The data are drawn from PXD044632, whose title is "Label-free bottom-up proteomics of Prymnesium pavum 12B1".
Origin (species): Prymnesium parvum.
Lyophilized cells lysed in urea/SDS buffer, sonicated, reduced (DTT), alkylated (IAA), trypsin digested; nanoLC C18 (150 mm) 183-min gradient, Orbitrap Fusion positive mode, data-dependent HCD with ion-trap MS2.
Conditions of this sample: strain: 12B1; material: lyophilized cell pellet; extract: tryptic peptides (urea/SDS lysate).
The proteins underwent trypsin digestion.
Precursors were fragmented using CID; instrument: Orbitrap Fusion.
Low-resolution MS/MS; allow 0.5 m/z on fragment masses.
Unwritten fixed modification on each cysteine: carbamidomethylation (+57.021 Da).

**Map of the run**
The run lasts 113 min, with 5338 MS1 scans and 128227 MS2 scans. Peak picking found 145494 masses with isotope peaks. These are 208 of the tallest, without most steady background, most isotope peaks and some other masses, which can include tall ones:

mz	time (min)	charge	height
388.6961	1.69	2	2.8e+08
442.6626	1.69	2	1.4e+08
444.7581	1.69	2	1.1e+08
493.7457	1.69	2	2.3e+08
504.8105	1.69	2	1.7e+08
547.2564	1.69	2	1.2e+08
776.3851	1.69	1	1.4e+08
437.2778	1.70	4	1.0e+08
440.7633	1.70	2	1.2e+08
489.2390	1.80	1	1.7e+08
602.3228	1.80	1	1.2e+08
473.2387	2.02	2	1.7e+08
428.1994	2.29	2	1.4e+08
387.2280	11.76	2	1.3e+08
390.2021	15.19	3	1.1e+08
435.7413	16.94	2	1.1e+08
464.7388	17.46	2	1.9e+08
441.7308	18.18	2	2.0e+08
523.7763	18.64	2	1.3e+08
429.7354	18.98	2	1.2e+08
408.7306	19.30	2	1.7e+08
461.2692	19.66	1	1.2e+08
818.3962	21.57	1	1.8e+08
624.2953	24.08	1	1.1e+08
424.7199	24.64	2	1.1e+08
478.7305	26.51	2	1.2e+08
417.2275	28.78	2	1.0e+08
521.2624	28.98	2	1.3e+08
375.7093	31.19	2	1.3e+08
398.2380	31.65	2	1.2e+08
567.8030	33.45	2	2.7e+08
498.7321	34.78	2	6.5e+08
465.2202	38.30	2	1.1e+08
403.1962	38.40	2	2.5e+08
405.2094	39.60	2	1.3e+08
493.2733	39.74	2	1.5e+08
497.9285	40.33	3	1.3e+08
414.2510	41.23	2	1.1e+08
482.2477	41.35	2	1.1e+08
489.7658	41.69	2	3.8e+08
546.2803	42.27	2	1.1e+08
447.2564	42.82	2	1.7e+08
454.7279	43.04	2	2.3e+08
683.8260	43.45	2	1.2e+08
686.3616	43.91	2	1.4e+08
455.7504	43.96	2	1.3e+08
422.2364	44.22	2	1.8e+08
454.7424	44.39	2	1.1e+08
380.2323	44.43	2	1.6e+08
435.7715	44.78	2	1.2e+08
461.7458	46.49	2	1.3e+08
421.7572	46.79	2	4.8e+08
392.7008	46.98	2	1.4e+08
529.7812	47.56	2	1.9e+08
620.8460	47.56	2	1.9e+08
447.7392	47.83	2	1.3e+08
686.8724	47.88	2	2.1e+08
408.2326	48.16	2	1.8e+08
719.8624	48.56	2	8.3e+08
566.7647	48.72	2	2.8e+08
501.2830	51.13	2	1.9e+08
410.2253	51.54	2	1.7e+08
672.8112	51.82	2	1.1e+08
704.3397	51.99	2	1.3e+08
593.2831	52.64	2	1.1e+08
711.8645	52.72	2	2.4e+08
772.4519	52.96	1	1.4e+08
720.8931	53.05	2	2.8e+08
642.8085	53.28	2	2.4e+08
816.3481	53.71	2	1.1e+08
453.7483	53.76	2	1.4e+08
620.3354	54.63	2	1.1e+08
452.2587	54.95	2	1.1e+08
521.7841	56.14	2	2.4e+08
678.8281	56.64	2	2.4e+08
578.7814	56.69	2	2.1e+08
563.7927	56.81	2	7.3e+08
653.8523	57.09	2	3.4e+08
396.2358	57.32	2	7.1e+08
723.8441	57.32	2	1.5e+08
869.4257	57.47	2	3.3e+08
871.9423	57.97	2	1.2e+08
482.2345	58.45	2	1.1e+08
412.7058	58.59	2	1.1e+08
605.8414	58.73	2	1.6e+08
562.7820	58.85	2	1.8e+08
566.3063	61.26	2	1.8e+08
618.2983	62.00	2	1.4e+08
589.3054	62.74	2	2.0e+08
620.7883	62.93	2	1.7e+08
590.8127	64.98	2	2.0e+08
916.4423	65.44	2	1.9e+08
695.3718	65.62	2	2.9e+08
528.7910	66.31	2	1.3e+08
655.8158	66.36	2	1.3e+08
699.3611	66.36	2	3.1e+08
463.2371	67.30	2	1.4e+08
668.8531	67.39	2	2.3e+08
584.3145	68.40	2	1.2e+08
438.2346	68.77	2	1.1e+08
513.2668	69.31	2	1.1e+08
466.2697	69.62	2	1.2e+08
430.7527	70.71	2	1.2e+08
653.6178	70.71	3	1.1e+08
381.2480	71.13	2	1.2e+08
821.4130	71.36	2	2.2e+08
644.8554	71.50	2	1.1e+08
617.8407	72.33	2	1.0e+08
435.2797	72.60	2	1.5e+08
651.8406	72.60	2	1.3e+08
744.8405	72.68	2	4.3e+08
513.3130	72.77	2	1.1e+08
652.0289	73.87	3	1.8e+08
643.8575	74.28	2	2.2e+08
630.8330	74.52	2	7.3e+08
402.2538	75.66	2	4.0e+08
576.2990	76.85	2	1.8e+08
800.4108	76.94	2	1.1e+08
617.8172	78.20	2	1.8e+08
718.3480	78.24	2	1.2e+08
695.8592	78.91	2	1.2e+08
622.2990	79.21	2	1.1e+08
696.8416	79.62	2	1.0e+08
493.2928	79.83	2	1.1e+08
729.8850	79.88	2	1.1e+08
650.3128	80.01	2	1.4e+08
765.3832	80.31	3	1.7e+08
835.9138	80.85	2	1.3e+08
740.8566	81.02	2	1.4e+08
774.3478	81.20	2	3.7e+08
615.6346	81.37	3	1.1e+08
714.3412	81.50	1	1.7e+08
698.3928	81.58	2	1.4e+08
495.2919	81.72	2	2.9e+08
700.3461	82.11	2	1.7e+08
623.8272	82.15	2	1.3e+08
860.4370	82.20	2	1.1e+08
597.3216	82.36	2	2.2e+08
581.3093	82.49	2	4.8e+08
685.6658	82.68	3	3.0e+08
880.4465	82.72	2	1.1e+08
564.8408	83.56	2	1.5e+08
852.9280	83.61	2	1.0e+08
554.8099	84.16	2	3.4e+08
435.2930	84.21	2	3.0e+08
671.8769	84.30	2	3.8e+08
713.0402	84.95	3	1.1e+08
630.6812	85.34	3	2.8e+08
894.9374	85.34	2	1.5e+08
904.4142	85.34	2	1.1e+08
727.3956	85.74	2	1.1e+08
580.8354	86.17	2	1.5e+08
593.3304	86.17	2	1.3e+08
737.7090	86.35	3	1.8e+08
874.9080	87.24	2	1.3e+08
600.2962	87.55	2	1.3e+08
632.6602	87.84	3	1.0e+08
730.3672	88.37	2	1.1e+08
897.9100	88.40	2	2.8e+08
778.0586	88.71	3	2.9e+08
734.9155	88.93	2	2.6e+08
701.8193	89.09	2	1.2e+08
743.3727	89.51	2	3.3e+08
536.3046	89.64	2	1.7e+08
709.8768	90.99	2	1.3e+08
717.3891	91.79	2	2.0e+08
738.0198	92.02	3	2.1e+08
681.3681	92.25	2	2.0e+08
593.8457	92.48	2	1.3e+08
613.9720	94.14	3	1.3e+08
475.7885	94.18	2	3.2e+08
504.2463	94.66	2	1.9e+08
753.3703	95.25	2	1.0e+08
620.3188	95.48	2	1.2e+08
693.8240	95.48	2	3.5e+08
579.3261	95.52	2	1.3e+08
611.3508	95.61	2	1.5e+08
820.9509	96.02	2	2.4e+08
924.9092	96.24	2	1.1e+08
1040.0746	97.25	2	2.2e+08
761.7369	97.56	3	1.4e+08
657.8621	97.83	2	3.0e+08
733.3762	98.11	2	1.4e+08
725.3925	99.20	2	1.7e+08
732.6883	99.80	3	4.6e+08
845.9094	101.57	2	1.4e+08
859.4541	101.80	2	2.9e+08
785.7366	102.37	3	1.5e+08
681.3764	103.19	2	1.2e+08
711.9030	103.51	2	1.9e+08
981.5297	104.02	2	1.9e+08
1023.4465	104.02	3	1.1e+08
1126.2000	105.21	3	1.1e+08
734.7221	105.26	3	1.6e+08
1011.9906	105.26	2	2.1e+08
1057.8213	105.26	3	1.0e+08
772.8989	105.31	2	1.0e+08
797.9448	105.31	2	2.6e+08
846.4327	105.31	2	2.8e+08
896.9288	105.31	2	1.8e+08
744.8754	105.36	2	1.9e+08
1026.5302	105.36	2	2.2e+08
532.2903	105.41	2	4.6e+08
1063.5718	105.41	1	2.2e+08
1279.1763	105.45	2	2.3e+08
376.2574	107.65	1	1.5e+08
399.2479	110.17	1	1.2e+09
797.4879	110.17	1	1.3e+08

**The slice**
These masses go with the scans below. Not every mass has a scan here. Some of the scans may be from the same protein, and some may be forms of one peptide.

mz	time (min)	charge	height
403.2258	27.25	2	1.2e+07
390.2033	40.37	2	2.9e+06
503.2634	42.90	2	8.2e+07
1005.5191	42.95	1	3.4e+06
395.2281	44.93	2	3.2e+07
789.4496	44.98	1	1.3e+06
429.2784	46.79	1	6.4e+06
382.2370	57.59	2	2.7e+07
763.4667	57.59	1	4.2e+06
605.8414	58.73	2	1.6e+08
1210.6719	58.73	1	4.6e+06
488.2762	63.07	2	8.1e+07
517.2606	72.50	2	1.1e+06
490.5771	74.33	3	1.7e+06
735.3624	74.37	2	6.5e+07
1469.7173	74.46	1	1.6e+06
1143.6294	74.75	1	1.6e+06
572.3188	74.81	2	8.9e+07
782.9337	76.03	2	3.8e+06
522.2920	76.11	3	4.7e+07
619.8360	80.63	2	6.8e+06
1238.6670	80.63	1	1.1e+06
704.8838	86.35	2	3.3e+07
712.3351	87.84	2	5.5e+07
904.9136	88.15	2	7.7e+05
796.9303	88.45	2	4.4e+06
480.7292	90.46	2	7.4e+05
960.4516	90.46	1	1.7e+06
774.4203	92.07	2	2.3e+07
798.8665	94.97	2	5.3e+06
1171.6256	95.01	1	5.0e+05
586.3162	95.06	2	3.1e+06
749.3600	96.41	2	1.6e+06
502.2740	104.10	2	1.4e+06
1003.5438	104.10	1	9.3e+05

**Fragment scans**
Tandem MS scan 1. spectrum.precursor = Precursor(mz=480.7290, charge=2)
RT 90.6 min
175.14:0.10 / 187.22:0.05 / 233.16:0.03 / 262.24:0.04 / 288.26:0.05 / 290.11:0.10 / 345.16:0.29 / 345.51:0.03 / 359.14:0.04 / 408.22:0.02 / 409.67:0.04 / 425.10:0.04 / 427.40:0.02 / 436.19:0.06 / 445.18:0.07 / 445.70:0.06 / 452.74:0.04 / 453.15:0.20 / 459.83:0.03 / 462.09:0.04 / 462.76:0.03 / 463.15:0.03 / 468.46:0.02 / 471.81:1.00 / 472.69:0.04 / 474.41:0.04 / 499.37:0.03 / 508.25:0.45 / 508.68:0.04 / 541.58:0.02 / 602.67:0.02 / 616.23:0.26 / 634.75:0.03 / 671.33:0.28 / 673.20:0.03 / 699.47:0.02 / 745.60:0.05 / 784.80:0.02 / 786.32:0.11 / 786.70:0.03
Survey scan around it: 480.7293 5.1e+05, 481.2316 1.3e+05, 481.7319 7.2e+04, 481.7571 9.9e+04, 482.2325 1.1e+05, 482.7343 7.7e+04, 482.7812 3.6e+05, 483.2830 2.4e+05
Putative IDs:
* [Formyl]-NFYYGIR (strong, 90%)
Fragment ions:
- 175.14: y1
- 288.26: y2
- 345.16: y3
- 508.25: y4
- 671.33: y5
- 409.67: y6++
- 290.11: b2
- 453.15: b3
- 616.23: b4
- 673.20: b5
- 786.32: b6
- 436.19: b3-NH3
- 262.24: a2
- 425.10: a3
- 471.81: prec-H2O++

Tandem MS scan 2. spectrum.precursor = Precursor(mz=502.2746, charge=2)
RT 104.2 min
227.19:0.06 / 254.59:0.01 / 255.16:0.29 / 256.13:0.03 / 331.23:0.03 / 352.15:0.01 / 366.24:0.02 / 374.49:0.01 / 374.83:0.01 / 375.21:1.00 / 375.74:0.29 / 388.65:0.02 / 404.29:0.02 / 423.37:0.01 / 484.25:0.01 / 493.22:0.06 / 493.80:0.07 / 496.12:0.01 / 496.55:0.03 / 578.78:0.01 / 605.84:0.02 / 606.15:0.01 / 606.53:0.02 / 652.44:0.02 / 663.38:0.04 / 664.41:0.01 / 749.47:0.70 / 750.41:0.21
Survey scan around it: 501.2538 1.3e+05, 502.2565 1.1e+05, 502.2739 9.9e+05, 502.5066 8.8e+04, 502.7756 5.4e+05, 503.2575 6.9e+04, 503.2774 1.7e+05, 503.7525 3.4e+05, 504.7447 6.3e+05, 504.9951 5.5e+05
Putative IDs:
* [Formyl]-LIPTFEAGK (very weak, 35%)
* none of these (moderate, 65%)
Fragment ions:
- 404.29: y4
- 749.47: y7
- 375.21: y7++
- 255.16: b2
- 227.19: a2
- 493.22: prec-H2O++
- 750.41: y7 isotope

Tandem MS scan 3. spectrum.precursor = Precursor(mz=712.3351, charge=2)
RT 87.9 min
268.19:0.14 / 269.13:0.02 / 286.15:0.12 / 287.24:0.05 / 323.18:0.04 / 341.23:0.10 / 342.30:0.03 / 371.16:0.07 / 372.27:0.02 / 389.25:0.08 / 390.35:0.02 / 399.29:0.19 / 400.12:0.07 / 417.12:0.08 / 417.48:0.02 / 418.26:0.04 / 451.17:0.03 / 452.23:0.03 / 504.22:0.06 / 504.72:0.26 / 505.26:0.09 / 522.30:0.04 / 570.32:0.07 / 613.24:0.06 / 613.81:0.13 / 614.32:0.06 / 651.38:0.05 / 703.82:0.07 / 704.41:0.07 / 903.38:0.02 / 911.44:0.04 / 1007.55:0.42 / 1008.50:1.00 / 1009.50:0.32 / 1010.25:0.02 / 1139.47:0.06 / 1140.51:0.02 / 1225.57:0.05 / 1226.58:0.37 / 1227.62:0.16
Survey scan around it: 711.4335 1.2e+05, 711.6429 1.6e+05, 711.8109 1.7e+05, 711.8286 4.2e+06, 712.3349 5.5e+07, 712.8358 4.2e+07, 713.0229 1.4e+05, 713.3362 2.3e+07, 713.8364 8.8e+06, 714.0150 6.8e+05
Putative IDs:
* VVSMPCVEAFER (very strong, 99%)
Fragment ions:
- 451.17: y3
- 522.30: y4
- 651.38: y5
- 1007.55: y8
- 504.72: y8++
- 1225.57: y10
- 613.24: y10++
- 286.15: b3
- 417.12: b4
- 505.26: y4-NH3
- 268.19: b3-H2O
- 399.29: b4-H2O
- 389.25: a4
- 400.12: b4-H2O isotope

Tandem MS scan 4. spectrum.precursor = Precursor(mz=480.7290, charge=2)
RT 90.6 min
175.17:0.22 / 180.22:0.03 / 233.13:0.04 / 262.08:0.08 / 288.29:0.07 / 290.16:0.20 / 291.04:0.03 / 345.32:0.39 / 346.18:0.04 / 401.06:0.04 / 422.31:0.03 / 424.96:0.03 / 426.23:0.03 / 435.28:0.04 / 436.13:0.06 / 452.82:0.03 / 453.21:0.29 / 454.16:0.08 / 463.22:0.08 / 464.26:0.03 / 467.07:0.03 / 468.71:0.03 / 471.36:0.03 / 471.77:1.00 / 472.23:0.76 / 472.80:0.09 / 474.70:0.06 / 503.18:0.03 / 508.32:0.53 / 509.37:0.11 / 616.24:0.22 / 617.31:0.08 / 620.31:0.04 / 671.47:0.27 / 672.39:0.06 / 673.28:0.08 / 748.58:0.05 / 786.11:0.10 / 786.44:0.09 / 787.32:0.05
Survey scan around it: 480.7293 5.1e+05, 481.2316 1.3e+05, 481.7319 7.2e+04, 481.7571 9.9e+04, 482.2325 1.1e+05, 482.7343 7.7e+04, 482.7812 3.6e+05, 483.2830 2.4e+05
The same precursor as scan 1 and at about the same time. Shared peaks include scan 1's b4, b5, b6, y1, y2, y3, y4 and y5.
Putative IDs:
* [Formyl]-NFYYGIR (strong, 90%)
Fragment ions:
- 175.17: y1
- 288.29: y2
- 345.32: y3
- 508.32: y4
- 671.47: y5
- 290.16: b2
- 453.21: b3
- 616.24: b4
- 673.28: b5
- 786.44: b6
- 435.28: b3-H2O
- 436.13: b3-NH3
- 262.08: a2
- 471.77: prec-H2O++
- 454.16: b3 isotope
- 509.37: y4 isotope
- 617.31: b4 isotope
- 672.39: y5 isotope
- 787.32: b6 isotope

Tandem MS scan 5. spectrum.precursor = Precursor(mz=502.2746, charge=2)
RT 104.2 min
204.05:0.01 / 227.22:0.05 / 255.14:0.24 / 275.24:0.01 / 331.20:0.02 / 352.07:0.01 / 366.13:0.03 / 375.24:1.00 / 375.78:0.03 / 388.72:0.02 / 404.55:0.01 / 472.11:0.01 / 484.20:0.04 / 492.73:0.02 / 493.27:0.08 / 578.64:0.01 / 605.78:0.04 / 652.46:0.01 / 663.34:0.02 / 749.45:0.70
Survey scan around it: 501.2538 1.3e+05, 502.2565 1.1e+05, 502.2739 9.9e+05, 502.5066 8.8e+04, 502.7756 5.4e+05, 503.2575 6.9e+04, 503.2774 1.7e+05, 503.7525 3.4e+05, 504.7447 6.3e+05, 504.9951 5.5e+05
Putative IDs:
* [Formyl]-LIPTFEAGK (strong, 85%)
* none of these (very weak, 15%)
Fragment ions:
- 275.24: y3
- 749.45: y7
- 375.24: y7++
- 255.14: b2
- 227.22: a2
- 493.27: prec-H2O++

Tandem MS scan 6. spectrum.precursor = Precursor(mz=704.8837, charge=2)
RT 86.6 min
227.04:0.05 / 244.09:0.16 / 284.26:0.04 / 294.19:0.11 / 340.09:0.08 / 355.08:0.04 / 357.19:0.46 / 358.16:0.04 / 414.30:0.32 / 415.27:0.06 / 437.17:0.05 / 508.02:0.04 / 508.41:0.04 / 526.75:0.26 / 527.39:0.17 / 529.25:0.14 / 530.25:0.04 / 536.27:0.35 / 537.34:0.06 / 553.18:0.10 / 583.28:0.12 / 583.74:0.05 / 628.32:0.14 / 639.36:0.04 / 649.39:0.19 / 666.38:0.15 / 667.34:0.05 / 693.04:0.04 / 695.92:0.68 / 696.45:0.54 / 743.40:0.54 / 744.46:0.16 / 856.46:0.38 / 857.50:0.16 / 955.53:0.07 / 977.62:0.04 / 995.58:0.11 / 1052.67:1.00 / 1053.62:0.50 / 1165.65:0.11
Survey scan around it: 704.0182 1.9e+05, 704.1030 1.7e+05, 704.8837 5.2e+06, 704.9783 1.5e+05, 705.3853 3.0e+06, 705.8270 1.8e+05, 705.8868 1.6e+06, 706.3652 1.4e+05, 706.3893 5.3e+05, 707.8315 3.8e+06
Putative IDs:
* QDLPVIDVDPAVK (very strong, 99%)
Fragment ions:
- 414.30: y4
- 529.25: y5
- 628.32: y6
- 743.40: y7
- 856.46: y8
- 955.53: y9
- 1052.67: y10
- 526.75: y10++
- 1165.65: y11
- 583.28: y11++
- 244.09: b2
- 357.19: b3
- 553.18: b5
- 666.38: b6
- 995.58: b9
- 227.04: b2-NH3
- 340.09: b3-NH3
- 437.17: b4-NH3
- 536.27: b5-NH3
- 649.39: b6-NH3
- 977.62: b9-H2O
- 695.92: prec-H2O++
- 358.16: b3 isotope
- 415.27: y4 isotope
- 530.25: y5 isotope
- 537.34: b5-NH3 isotope
- 667.34: b6 isotope
- 744.46: y7 isotope
- 857.50: y8 isotope
- 1053.62: y10 isotope

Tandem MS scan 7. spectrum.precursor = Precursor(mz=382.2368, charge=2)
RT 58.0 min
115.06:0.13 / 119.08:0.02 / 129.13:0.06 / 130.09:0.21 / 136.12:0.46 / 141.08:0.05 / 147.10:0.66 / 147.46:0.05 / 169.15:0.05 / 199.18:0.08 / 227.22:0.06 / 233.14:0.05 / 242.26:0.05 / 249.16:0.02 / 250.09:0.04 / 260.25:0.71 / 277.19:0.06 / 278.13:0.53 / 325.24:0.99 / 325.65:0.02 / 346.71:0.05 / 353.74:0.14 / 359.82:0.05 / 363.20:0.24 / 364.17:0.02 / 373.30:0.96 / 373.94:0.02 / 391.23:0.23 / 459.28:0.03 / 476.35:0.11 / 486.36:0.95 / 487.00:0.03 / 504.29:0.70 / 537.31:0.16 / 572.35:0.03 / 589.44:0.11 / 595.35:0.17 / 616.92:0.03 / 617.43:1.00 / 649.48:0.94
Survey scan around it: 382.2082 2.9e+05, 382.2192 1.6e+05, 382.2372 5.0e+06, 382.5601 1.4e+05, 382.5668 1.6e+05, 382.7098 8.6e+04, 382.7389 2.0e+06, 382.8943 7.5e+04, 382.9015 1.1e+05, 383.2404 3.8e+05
Putative IDs:
* GGYILIK (very strong, 99%)
Fragment ions:
- 147.10: y1
- 260.25: y2
- 486.36: y4
- 649.48: y5
- 325.24: y5++
- 353.74: y6++
- 115.06: b2
- 278.13: b3
- 391.23: b4
- 504.29: b5
- 617.43: b6
- 129.13: y1-H2O
- 130.09: y1-NH3
- 242.26: y2-H2O
- 250.09: a3
- 363.20: a4
- 476.35: a5
- 589.44: a6
- 136.12: immonium Y

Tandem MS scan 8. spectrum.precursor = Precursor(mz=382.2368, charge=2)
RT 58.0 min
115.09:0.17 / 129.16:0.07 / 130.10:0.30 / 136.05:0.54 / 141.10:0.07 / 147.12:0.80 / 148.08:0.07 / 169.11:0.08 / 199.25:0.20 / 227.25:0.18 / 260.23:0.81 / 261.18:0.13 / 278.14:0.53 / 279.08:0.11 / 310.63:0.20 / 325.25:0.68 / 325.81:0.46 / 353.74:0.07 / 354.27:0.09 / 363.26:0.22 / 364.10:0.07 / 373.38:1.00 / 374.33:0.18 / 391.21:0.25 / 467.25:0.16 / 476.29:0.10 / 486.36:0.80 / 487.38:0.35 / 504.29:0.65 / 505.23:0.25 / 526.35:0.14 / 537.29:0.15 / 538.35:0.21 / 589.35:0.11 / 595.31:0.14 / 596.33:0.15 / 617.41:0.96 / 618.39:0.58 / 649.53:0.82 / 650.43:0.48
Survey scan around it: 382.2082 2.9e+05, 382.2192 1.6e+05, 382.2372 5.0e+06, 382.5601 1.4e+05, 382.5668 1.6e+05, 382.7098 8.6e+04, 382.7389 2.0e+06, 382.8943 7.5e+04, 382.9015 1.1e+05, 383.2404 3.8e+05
The same precursor as scan 7 and at about the same time. Shared peaks include that scan's b5, b6, y1, y2, y4, y5, y5++ and y6++.
Putative IDs:
* GGYILIK (very strong, 99%)
Fragment ions:
- 147.12: y1
- 260.23: y2
- 486.36: y4
- 649.53: y5
- 325.25: y5++
- 353.74: y6++
- 115.09: b2
- 278.14: b3
- 391.21: b4
- 504.29: b5
- 617.41: b6
- 129.16: y1-H2O
- 363.26: a4
- 476.29: a5
- 589.35: a6
- 136.05: immonium Y
- 487.38: y4 isotope
- 505.23: b5 isotope

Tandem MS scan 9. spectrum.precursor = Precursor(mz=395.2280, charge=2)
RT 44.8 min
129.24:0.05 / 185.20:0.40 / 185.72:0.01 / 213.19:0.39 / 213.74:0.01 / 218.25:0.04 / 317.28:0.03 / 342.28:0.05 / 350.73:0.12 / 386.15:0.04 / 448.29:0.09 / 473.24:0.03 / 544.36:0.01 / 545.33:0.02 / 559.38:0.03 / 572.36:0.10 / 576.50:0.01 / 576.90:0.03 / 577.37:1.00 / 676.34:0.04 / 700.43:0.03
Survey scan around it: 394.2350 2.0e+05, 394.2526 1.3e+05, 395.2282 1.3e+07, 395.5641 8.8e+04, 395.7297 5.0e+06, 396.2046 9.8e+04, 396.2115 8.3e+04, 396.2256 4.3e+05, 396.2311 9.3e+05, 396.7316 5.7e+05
Putative IDs:
* LVEMVKA (very strong, 99%)
Fragment ions:
- 218.25: y2
- 317.28: y3
- 448.29: y4
- 577.37: y5
- 676.34: y6
- 213.19: b2
- 342.28: b3
- 473.24: b4
- 572.36: b5
- 700.43: b6
- 350.73: b6++
- 559.38: y5-H2O
- 185.20: a2

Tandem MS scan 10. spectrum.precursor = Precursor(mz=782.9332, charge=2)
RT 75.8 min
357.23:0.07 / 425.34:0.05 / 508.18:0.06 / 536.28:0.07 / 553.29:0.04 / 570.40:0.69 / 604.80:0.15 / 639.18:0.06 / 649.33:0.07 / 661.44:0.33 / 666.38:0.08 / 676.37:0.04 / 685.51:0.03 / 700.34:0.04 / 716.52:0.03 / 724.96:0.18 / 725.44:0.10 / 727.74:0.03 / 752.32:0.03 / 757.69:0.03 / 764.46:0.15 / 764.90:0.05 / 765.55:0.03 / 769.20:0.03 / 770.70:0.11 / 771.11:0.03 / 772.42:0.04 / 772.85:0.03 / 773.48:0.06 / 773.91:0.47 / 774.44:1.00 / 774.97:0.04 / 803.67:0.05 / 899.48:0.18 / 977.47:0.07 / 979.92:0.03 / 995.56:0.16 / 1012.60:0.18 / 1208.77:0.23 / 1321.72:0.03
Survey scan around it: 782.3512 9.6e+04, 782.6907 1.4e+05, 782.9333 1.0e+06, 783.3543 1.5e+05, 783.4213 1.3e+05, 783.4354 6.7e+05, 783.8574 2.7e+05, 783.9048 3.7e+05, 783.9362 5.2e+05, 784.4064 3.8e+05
Relative to scan 6, the neutral mass is about 156.10 Da heavier. Shared peaks include that scan's b3, b5, b6 and b9. Moved by the same mass: scan 6's y4 to 570.40 (y5 here), y5 to 685.51 (y6 here), y7 to 899.48 (y8 here), y8 to 1012.60 (y9 here), y10 to 1208.77 (y11 here).
Putative IDs:
* QDLPVIDVDPAVKR (strong, 90%)
Fragment ions:
- 570.40: y5
- 685.51: y6
- 899.48: y8
- 1012.60: y9
- 1208.77: y11
- 604.80: y11++
- 1321.72: y12
- 661.44: y12++
- 357.23: b3
- 553.29: b5
- 666.38: b6
- 995.56: b9
- 536.28: b5-NH3
- 649.33: b6-NH3
- 764.46: b7-NH3
- 977.47: b9-H2O
- 773.91: prec-H2O++

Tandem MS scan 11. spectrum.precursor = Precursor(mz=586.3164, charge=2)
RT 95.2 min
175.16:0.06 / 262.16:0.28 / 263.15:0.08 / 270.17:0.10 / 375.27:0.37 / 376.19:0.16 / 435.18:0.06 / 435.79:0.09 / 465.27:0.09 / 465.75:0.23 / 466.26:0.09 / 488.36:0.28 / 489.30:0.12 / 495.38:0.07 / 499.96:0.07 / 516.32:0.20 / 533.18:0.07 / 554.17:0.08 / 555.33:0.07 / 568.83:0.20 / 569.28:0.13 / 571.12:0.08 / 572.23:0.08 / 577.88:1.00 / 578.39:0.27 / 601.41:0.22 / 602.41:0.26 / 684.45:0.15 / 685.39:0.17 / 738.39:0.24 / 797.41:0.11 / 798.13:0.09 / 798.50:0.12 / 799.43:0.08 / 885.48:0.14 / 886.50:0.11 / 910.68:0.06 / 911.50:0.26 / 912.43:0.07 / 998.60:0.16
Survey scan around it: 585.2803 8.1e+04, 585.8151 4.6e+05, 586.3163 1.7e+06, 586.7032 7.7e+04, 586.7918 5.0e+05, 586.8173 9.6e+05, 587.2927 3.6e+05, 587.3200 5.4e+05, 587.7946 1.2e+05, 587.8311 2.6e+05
Putative IDs:
* [Formyl]-TDGPTALILSR (strong, 85%)
* none of these (very weak, 15%)
Fragment ions:
- 175.16: y1
- 262.16: y2
- 375.27: y3
- 488.36: y4
- 601.41: y5
- 435.79: y8++
- 571.12: b6
- 684.45: b7
- 797.41: b8

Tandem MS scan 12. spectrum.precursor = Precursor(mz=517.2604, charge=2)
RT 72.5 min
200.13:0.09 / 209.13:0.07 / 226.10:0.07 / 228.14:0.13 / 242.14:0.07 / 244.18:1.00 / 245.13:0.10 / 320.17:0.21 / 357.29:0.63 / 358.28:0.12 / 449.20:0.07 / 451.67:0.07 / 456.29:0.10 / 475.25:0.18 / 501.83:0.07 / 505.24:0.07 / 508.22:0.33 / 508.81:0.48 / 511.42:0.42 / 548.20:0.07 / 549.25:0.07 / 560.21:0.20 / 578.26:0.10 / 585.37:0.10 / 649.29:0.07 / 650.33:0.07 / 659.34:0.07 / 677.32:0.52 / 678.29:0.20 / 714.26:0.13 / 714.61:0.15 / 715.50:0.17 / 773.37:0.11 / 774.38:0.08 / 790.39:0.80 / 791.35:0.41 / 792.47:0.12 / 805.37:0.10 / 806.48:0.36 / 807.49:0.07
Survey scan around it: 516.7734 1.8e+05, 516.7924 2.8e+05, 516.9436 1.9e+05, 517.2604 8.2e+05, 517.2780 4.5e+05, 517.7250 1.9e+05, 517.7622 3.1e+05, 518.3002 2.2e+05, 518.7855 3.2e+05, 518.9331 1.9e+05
Putative IDs:
* [Formyl]-YQEEVLPK (strong, 90%)
Fragment ions:
- 244.18: y2
- 357.29: y3
- 456.29: y4
- 585.37: y5
- 714.61: y6
- 320.17: b2
- 449.20: b3
- 578.26: b4
- 677.32: b5
- 790.39: b6
- 226.10: y2-H2O
- 560.21: b4-H2O
- 659.34: b5-H2O
- 773.37: b6-NH3
- 649.29: a5
- 508.22: prec-H2O++
- 358.28: y3 isotope
- 678.29: b5 isotope
- 791.35: b6 isotope

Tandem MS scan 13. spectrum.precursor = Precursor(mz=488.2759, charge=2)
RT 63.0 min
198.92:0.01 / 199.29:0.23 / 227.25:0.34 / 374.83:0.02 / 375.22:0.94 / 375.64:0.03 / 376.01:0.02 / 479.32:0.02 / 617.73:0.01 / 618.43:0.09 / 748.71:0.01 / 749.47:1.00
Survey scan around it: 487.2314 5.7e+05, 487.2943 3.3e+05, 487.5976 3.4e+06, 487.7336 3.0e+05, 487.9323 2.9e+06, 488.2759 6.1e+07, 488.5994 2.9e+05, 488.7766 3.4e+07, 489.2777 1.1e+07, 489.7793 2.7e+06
Against scan 5, the neutral mass is about 28.00 Da lighter. Shared peaks include that scan's y7 and y7++. Moved by the same mass: scan 5's b2 to 227.25.
Putative IDs:
* LIPTFEAGK (weak, 60%)
* none of these (weak, 40%)
Fragment ions:
- 749.47: y7
- 375.22: y7++
- 227.25: b2
- 199.29: a2
- 479.32: prec-H2O++

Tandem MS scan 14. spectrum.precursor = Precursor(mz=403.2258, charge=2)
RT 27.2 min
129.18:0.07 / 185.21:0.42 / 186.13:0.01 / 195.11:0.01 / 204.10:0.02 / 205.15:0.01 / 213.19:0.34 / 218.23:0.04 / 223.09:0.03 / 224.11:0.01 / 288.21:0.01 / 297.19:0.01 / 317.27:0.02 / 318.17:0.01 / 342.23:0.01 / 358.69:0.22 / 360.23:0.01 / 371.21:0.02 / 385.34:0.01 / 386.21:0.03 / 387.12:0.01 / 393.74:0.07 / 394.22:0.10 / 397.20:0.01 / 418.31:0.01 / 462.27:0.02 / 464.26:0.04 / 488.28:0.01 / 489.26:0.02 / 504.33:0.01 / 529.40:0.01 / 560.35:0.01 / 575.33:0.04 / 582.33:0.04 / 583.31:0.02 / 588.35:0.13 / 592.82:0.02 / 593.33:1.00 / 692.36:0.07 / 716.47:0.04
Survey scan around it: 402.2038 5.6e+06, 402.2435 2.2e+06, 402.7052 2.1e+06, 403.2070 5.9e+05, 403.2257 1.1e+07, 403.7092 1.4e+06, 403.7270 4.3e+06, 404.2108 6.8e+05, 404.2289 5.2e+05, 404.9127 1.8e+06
Against scan 9, the neutral mass is about 16.00 Da heavier. Recurring here: scan 9's b2, y2 and y3. Shifted by that mass, divided by the ion's charge: that scan's b4 to 489.26, b5 to 588.35, b6 to 716.47, b6++ to 358.69, y4 to 464.26.
Putative IDs:
* LVEM[Oxidation]VKA (very strong, 99%)
Fragment ions:
- 218.23: y2
- 317.27: y3
- 464.26: y4
- 593.33: y5
- 692.36: y6
- 213.19: b2
- 489.26: b4
- 588.35: b5
- 716.47: b6
- 358.69: b6++
- 575.33: y5-H2O
- 185.21: a2
- 394.22: prec-H2O++

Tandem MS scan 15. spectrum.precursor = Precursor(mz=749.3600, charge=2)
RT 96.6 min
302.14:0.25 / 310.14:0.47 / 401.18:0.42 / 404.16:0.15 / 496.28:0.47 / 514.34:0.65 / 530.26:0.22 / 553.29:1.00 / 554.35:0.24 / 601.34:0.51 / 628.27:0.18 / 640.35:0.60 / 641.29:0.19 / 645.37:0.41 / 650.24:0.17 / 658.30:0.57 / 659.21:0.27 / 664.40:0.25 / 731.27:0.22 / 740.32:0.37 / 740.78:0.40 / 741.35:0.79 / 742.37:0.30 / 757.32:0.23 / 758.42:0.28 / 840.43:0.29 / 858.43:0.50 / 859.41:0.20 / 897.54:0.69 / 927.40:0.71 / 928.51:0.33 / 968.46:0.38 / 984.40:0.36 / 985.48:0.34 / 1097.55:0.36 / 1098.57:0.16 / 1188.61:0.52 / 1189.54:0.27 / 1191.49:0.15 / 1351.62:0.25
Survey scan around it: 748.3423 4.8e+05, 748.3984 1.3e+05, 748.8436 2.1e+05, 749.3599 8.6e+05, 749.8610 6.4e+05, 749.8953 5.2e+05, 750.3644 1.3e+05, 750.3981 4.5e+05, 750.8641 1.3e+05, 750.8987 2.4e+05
Putative IDs:
* [Formyl]-TTAVEAGVTSGWYK (strong, 90%)
Fragment ions:
- 310.14: y2
- 496.28: y3
- 553.29: y4
- 640.35: y5
- 741.35: y6
- 840.43: y7
- 897.54: y8
- 968.46: y9
- 1097.55: y10
- 302.14: b3
- 401.18: b4
- 530.26: b5
- 601.34: b6
- 658.30: b7
- 757.32: b8
- 858.43: b9
- 1188.61: b12
- 1351.62: b13
- 740.32: prec-H2O++
- 554.35: y4 isotope
- 641.29: y5 isotope
- 659.21: b7 isotope
- 742.37: y6 isotope
- 859.41: b9 isotope
- 1098.57: y10 isotope
- 1189.54: b12 isotope

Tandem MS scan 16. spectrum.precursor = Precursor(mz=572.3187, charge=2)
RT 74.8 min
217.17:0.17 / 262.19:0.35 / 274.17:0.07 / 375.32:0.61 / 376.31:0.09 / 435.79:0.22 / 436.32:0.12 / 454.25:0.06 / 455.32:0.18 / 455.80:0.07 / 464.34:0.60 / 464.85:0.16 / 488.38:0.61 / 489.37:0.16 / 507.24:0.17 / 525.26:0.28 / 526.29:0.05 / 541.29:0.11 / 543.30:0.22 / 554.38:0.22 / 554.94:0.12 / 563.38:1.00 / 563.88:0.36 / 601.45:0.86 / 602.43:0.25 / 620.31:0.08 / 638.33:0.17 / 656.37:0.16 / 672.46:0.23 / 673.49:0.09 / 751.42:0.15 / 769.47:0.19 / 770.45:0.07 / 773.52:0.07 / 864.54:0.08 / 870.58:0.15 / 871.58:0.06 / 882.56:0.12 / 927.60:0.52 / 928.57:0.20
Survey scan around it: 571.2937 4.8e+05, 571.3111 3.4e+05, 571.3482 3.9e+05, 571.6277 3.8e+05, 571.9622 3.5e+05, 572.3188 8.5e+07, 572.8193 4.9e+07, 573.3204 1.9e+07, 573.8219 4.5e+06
Compared with scan 11, the neutral mass is about 28.00 Da lighter. Shared peaks include that scan's y2, y3, y4, y5 and y8++. Shifted by that mass: scan 11's b6 to 543.30, b7 to 656.37, b8 to 769.47.
Putative IDs:
* TDGPTALILSR (very strong, 99%)
Fragment ions:
- 262.19: y2
- 375.32: y3
- 488.38: y4
- 601.45: y5
- 672.46: y6
- 773.52: y7
- 870.58: y8
- 435.79: y8++
- 927.60: y9
- 464.34: y9++
- 217.17: b2
- 274.17: b3
- 543.30: b6
- 656.37: b7
- 769.47: b8
- 882.56: b9
- 454.25: b5-H2O
- 525.26: b6-H2O
- 638.33: b7-H2O
- 751.42: b8-H2O
- 864.54: b9-H2O
- 563.38: prec-H2O++
- 376.31: y3 isotope
- 489.37: y4 isotope
- 602.43: y5 isotope
- 673.49: y6 isotope
- 770.45: b8 isotope
- 871.58: y8 isotope
- 928.57: y9 isotope

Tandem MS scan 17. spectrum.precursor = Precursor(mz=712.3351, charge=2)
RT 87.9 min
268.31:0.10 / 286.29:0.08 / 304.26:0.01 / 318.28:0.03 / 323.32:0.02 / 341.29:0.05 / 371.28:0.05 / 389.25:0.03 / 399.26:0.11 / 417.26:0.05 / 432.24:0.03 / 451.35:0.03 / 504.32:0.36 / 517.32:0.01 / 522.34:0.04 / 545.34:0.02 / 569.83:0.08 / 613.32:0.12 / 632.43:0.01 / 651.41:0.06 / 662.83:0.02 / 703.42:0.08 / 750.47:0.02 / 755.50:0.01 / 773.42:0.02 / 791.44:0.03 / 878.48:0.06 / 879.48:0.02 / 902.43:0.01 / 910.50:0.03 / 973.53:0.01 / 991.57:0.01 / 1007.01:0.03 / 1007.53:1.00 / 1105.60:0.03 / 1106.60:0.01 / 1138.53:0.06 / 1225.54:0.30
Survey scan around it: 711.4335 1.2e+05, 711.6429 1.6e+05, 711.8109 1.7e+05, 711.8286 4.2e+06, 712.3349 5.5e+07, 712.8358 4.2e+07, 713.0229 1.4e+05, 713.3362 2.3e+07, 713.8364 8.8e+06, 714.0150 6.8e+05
Same precursor as scan 3 and at about the same time. The peaks in common include scan 3's b4, y3, y4, y5, y8, y8++, y10 and y10++.
Putative IDs:
* VVSMPCVEAFER (very strong, 99%)
Fragment ions:
- 304.26: y2
- 451.35: y3
- 522.34: y4
- 651.41: y5
- 910.50: y7
- 1007.53: y8
- 504.32: y8++
- 1138.53: y9
- 569.83: y9++
- 1225.54: y10
- 613.32: y10++
- 662.83: y11++
- 286.29: b3
- 417.26: b4
- 773.42: b7
- 902.43: b8
- 973.53: b9
- 268.31: b3-H2O
- 399.26: b4-H2O
- 755.50: b7-H2O
- 389.25: a4
- 703.42: prec-H2O++

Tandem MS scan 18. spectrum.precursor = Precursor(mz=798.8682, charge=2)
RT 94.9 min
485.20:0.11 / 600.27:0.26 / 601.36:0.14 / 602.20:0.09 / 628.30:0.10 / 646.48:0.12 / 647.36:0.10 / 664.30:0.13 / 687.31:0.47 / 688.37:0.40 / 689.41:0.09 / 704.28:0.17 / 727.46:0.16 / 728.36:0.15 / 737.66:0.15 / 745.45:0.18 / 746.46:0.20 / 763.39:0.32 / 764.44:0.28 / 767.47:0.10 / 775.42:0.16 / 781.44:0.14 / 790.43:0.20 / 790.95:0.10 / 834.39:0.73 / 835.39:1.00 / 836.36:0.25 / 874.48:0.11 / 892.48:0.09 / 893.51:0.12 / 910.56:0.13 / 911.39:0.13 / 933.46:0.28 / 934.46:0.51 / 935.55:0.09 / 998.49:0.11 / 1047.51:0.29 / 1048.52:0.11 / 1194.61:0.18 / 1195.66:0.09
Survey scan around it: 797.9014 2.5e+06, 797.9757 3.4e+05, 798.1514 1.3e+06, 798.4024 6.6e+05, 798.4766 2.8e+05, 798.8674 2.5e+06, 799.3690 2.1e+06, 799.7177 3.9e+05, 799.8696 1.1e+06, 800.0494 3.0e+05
Putative IDs:
* ASGSTFLVFSDYM[Oxidation]R (strong, 90%)
Fragment ions:
- 485.20: y3
- 600.27: y4
- 687.31: y5
- 834.39: y6
- 933.46: y7
- 664.30: b7
- 763.39: b8
- 910.56: b9
- 745.45: b8-H2O
- 892.48: b9-H2O

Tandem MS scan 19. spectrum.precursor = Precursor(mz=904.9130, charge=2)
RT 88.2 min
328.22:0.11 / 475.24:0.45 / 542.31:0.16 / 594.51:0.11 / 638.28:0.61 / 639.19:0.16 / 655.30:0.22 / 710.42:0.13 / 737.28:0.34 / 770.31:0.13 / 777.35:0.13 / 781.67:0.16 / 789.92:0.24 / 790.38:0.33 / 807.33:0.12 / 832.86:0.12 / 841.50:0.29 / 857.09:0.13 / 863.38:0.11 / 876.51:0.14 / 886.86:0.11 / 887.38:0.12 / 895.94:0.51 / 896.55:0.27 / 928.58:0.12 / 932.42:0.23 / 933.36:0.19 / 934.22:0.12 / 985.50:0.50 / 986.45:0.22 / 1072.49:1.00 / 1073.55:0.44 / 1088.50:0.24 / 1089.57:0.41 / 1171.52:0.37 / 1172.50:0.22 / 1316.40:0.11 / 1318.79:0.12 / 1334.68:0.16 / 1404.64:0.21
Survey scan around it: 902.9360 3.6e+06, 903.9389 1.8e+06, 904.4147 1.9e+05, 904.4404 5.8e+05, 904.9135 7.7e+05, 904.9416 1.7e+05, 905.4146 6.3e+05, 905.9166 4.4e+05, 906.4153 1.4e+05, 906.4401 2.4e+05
Putative IDs:
* [Formyl]-AMPFYVSGSADLHGSNK (strong, 90%)
Fragment ions:
- 542.31: y5
- 655.30: y6
- 770.31: y7
- 841.50: y8
- 928.58: y9
- 985.50: y10
- 1072.49: y11
- 1171.52: y12
- 1334.68: y13
- 790.38: y15++
- 328.22: b3
- 475.24: b4
- 638.28: b5
- 737.28: b6
- 1404.64: b13
- 807.33: b7-NH3
- 863.38: b8-H2O
- 895.94: prec-H2O++
- 639.19: b5 isotope
- 986.45: y10 isotope
- 1073.55: y11 isotope
- 1172.50: y12 isotope

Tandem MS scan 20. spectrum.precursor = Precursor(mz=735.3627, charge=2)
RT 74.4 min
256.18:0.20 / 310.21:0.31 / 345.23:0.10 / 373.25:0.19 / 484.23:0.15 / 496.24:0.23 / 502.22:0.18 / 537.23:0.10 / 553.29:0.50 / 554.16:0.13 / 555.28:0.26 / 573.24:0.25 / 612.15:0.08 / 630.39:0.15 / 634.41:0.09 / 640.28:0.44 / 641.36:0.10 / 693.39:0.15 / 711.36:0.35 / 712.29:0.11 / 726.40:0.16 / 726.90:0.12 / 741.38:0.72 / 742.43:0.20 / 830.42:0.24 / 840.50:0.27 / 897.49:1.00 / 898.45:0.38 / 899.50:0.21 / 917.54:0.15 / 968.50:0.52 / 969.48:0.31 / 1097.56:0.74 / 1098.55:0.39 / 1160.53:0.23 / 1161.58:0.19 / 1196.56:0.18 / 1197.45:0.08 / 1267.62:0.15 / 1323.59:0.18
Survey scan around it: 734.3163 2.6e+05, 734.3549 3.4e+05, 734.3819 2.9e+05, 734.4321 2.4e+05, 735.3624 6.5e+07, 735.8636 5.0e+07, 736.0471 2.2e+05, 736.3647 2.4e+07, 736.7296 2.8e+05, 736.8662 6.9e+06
Relative to scan 15, the neutral mass is about 27.99 Da lighter. Shared peaks include scan 15's y3, y4, y5, y6, y7, y8, y9 and y10. Shifted by that mass: that scan's b4 to 373.25, b5 to 502.22, b6 to 573.24, b7 to 630.39, b9 to 830.42.
Putative IDs:
* TTAVEAGVTSGWYK (very strong, 99%)
Fragment ions:
- 310.21: y2
- 496.24: y3
- 553.29: y4
- 640.28: y5
- 741.38: y6
- 840.50: y7
- 897.49: y8
- 968.50: y9
- 1097.56: y10
- 1196.56: y11
- 1267.62: y12
- 634.41: y12++
- 373.25: b4
- 502.22: b5
- 573.24: b6
- 630.39: b7
- 830.42: b9
- 917.54: b10
- 1160.53: b12
- 1323.59: b13
- 256.18: b3-H2O
- 484.23: b5-H2O
- 555.28: b6-H2O
- 711.36: b8-H2O
- 345.23: a4
- 726.40: prec-H2O++
- 554.16: y4 isotope
- 641.36: y5 isotope
- 712.29: b8-H2O isotope
- 742.43: y6 isotope
- 898.45: y8 isotope
- 969.48: y9 isotope
- 1098.55: y10 isotope
- 1161.58: b12 isotope
- 1197.45: y11 isotope

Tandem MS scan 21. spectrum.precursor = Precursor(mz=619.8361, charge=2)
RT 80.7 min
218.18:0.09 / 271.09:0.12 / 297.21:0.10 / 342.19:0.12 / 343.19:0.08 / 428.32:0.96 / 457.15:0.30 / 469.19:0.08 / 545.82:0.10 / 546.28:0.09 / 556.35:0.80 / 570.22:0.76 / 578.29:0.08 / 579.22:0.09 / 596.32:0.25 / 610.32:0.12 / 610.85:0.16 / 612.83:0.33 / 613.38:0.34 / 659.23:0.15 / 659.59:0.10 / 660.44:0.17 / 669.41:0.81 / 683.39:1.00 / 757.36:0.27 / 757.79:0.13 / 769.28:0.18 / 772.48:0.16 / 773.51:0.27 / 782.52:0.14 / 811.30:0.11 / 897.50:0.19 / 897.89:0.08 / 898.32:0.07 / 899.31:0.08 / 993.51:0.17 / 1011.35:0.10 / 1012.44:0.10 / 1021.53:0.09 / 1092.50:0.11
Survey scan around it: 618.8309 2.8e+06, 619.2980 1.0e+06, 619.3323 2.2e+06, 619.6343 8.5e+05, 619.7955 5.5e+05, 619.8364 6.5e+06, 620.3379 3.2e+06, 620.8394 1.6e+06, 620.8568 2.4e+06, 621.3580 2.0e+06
Putative IDs:
* [Formyl]-NAGADIIQPIAK (strong, 90%)
Fragment ions:
- 218.18: y2
- 428.32: y4
- 556.35: y5
- 669.41: y6
- 782.52: y7
- 897.50: y8
- 271.09: b3
- 342.19: b4
- 457.15: b5
- 570.22: b6
- 683.39: b7
- 811.30: b8
- 1021.53: b10
- 1092.50: b11
- 993.51: a10
- 610.85: prec-H2O++

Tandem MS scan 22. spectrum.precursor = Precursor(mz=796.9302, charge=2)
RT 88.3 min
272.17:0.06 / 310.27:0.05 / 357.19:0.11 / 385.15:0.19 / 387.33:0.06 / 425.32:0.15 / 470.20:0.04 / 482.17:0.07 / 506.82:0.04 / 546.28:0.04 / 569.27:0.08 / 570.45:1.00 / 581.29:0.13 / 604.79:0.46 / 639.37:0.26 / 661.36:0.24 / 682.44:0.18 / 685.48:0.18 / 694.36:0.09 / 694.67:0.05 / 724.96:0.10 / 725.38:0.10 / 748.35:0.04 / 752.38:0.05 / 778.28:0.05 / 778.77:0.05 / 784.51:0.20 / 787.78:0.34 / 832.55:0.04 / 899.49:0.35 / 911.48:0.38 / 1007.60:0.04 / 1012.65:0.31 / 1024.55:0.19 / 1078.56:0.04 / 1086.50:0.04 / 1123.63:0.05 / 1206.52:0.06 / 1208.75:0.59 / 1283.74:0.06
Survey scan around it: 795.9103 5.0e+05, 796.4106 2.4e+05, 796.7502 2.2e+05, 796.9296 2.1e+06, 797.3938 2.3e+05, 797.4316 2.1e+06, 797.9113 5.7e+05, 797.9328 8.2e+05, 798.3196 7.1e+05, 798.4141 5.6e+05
Against scan 10, this peptide measures about 27.99 Da heavier. Recurring here: scan 10's y5, y6, y8, y9, y11, y11++ and y12++. Moved by the same mass: scan 10's b3 to 385.15, b5 to 581.29, b6 to 694.36.
Putative IDs:
* [Formyl]-QDLPVIDVDPAVKR (strong, 90%)
Fragment ions:
- 570.45: y5
- 685.48: y6
- 784.51: y7
- 899.49: y8
- 1012.65: y9
- 506.82: y9++
- 1208.75: y11
- 604.79: y11++
- 661.36: y12++
- 272.17: b2
- 385.15: b3
- 482.17: b4
- 581.29: b5
- 694.36: b6
- 357.19: a3
- 787.78: prec-H2O++

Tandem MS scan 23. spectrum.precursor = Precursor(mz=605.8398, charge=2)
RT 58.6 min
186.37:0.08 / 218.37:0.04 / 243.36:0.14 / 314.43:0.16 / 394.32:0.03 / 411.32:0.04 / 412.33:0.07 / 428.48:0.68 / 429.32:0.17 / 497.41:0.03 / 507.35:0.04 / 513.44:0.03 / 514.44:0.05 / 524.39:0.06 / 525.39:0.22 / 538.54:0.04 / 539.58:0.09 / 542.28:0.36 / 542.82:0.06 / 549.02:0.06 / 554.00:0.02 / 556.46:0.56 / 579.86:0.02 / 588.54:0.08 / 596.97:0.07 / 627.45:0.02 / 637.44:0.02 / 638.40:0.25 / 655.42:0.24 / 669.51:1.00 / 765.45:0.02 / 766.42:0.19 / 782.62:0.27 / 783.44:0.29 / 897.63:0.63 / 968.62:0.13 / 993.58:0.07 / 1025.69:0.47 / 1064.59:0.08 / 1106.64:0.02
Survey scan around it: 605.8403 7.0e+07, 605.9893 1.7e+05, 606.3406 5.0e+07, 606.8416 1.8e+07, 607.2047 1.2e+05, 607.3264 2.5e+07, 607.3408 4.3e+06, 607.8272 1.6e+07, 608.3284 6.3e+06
Relative to scan 21, the neutral mass is about 27.99 Da lighter. The peaks in common include that scan's y2, y4, y5, y6, y7 and y8. Moved by the same mass: scan 21's b3 to 243.36, b6 to 542.28, b7 to 655.42, b8 to 783.44, b10 to 993.58.
Putative IDs:
* NAGADIIQPIAK (very strong, 99%)
Fragment ions:
- 218.37: y2
- 428.48: y4
- 556.46: y5
- 669.51: y6
- 782.62: y7
- 897.63: y8
- 968.62: y9
- 1025.69: y10
- 513.44: y10++
- 549.02: y11++
- 186.37: b2
- 243.36: b3
- 542.28: b6
- 655.42: b7
- 783.44: b8
- 993.58: b10
- 1064.59: b11
- 538.54: y5-H2O
- 412.33: b5-NH3
- 524.39: b6-H2O
- 525.39: b6-NH3
- 637.44: b7-H2O
- 638.40: b7-NH3
- 765.45: b8-H2O
- 766.42: b8-NH3
- 514.44: a6
- 627.45: a7
- 314.43: b4 or y3-NH3
- 596.97: prec-H2O++

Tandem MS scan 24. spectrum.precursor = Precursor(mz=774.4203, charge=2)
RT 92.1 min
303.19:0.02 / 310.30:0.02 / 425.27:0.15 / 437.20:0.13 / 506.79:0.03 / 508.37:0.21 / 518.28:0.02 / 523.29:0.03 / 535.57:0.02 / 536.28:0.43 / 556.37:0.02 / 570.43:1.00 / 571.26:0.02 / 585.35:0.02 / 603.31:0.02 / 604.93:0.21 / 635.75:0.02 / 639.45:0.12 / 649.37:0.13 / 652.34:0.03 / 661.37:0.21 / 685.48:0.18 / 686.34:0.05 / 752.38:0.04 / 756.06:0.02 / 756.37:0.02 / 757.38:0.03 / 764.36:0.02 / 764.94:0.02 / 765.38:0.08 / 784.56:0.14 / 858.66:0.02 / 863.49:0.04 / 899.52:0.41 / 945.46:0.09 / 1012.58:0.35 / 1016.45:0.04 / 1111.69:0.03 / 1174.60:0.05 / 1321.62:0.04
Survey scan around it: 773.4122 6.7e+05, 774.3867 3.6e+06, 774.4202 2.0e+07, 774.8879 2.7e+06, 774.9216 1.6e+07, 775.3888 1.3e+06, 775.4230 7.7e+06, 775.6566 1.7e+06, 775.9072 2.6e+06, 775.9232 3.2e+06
Compared with scan 10, this peptide measures about 17.03 Da lighter. Recurring here: that scan's y5, y6, y8, y9, y11++ and y12++. Moved by the same mass: scan 10's b5 to 536.28, b6 to 649.37.
Putative IDs:
* [Gln->pyro-Glu]-QDLPVIDVDPAVKR (very strong, 99%)
Fragment ions:
- 303.19: y2
- 570.43: y5
- 685.48: y6
- 784.56: y7
- 899.52: y8
- 1012.58: y9
- 506.79: y9++
- 1111.69: y10
- 604.93: y11++
- 661.37: y12++
- 437.20: b4
- 536.28: b5
- 649.37: b6
- 764.36: b7
- 863.49: b8
- 652.34: y12-H2O++
- 518.28: b5-H2O
- 508.37: a5
- 765.38: prec-H2O++
- 571.26: y5 isotope
- 686.34: y6 isotope

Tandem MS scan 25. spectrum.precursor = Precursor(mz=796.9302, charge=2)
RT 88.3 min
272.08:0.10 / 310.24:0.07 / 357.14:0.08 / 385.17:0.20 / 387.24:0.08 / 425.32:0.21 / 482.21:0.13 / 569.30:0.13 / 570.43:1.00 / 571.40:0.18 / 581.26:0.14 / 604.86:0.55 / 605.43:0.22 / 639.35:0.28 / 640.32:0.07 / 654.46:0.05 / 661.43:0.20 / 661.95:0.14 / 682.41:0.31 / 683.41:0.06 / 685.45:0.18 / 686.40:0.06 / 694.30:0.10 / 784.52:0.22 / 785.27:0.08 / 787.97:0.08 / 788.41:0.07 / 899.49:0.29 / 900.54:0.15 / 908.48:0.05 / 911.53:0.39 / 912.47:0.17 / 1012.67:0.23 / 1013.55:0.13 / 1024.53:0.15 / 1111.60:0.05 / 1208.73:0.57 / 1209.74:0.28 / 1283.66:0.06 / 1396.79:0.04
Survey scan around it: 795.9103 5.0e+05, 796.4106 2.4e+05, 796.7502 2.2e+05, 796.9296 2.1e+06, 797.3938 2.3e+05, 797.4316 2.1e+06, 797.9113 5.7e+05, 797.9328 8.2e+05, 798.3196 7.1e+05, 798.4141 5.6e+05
Same precursor as scan 22 and at about the same time. The peaks in common include that scan's y5, y6, y7, y8, y9, y11, y11++ and y12++.
Putative IDs:
* [Formyl]-QDLPVIDVDPAVKR (strong, 90%)
Fragment ions:
- 570.43: y5
- 685.45: y6
- 784.52: y7
- 899.49: y8
- 1012.67: y9
- 1111.60: y10
- 1208.73: y11
- 604.86: y11++
- 661.43: y12++
- 272.08: b2
- 385.17: b3
- 482.21: b4
- 581.26: b5
- 694.30: b6
- 908.48: b8
- 357.14: a3
- 787.97: prec-H2O++
- 571.40: y5 isotope
- 686.40: y6 isotope
- 900.54: y8 isotope
- 1013.55: y9 isotope
- 1209.74: y11 isotope

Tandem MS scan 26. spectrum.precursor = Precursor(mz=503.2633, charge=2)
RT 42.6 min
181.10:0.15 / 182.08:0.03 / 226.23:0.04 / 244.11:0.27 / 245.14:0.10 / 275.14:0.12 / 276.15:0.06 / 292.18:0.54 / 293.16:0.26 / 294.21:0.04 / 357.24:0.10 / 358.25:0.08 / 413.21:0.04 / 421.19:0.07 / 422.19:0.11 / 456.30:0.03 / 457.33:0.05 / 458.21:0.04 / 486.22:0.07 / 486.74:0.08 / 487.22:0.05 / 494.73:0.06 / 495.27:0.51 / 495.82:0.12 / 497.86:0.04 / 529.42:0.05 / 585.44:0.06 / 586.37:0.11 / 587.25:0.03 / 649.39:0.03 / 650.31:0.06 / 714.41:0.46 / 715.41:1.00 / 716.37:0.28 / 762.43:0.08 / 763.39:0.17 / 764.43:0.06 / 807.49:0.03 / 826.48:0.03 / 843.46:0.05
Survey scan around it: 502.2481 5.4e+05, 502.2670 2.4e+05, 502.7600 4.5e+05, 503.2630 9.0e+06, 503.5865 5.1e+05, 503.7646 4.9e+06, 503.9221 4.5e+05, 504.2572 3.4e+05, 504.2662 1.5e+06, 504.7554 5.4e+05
Relative to scan 12, this peptide measures about 27.99 Da lighter. The peaks in common include that scan's y2, y3, y4, y5 and y6. Shifted by that mass: scan 12's b2 to 292.18, b3 to 421.19, b5 to 649.39, b6 to 762.43.
Putative IDs:
* YQEEVLPK (very strong, 98%)
Fragment ions:
- 244.11: y2
- 357.24: y3
- 456.30: y4
- 585.44: y5
- 714.41: y6
- 292.18: b2
- 421.19: b3
- 649.39: b5
- 762.43: b6
- 226.23: y2-H2O
- 275.14: b2-NH3

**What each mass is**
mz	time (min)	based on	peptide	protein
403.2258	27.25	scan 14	LVEM[Oxidation]VKA	Transketolase (A0AB34K965)
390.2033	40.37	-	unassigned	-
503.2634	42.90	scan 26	YQEEVLPK	Transketolase (A0AB34K965)
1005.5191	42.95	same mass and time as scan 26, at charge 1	YQEEVLPK	Transketolase (A0AB34K965)
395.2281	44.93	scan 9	LVEMVKA	Transketolase (A0AB34K965)
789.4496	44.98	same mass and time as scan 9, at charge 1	LVEMVKA	Transketolase (A0AB34K965)
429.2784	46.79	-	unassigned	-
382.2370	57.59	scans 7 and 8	GGYILIK	Transketolase (A0AB34K965)
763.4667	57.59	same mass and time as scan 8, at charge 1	GGYILIK	Transketolase (A0AB34K965)
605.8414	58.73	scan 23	NAGADIIQPIAK	Transketolase (A0AB34K965)
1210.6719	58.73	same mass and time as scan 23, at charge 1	NAGADIIQPIAK	Transketolase (A0AB34K965)
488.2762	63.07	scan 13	LIPTFEAGK (uncertain)	Transketolase (A0AB34K965), if the peptide is right
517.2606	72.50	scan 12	[Formyl]-YQEEVLPK	Transketolase (A0AB34K965)
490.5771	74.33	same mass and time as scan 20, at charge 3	TTAVEAGVTSGWYK	Transketolase (A0AB34K965)
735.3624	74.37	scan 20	TTAVEAGVTSGWYK	Transketolase (A0AB34K965)
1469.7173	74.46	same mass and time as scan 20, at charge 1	TTAVEAGVTSGWYK	Transketolase (A0AB34K965)
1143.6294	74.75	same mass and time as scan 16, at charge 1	TDGPTALILSR	Transketolase (A0AB34K965)
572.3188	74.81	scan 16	TDGPTALILSR	Transketolase (A0AB34K965)
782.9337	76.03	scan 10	QDLPVIDVDPAVKR	Transketolase (A0AB34K965)
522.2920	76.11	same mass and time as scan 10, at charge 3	QDLPVIDVDPAVKR	Transketolase (A0AB34K965)
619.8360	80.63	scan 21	[Formyl]-NAGADIIQPIAK	Transketolase (A0AB34K965)
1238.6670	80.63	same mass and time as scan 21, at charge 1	[Formyl]-NAGADIIQPIAK	Transketolase (A0AB34K965)
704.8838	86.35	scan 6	QDLPVIDVDPAVK	Transketolase (A0AB34K965)
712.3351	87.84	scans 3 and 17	VVSMPCVEAFER	Transketolase (A0AB34K965)
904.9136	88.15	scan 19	[Formyl]-AMPFYVSGSADLHGSNK	Transketolase (A0AB34K965)
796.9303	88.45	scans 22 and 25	[Formyl]-QDLPVIDVDPAVKR	Transketolase (A0AB34K965)
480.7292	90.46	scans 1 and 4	[Formyl]-NFYYGIR	Transketolase (A0AB34K965)
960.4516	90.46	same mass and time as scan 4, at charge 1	[Formyl]-NFYYGIR	Transketolase (A0AB34K965)
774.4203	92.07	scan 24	[Gln->pyro-Glu]-QDLPVIDVDPAVKR	Transketolase (A0AB34K965)
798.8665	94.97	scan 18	ASGSTFLVFSDYM[Oxidation]R	Transketolase (A0AB34K965)
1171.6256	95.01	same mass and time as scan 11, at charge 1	[Formyl]-TDGPTALILSR	Transketolase (A0AB34K965)
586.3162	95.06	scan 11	[Formyl]-TDGPTALILSR	Transketolase (A0AB34K965)
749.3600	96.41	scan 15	[Formyl]-TTAVEAGVTSGWYK	Transketolase (A0AB34K965)
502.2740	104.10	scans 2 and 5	[Formyl]-LIPTFEAGK	Transketolase (A0AB34K965)
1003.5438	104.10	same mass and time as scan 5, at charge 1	[Formyl]-LIPTFEAGK	Transketolase (A0AB34K965)

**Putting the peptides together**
- Scans 1, 3, 4, 5, 6, 7, 8, 9, 10, 11, 12, 14, 15, 16, 17, 18, 19, 20, 21, 22, 23, 24, 25 and 26: 13 peptides of Transketolase (AB1Y20_001619, A0AB34K965). These scans cover residues 384-392, 398-426, 444-450, 469-482, 550-574, 580-586, 618-629, 634-641, 647-660 and 691-697 of its 697 residues. Scans 2 and 13 may belong here too.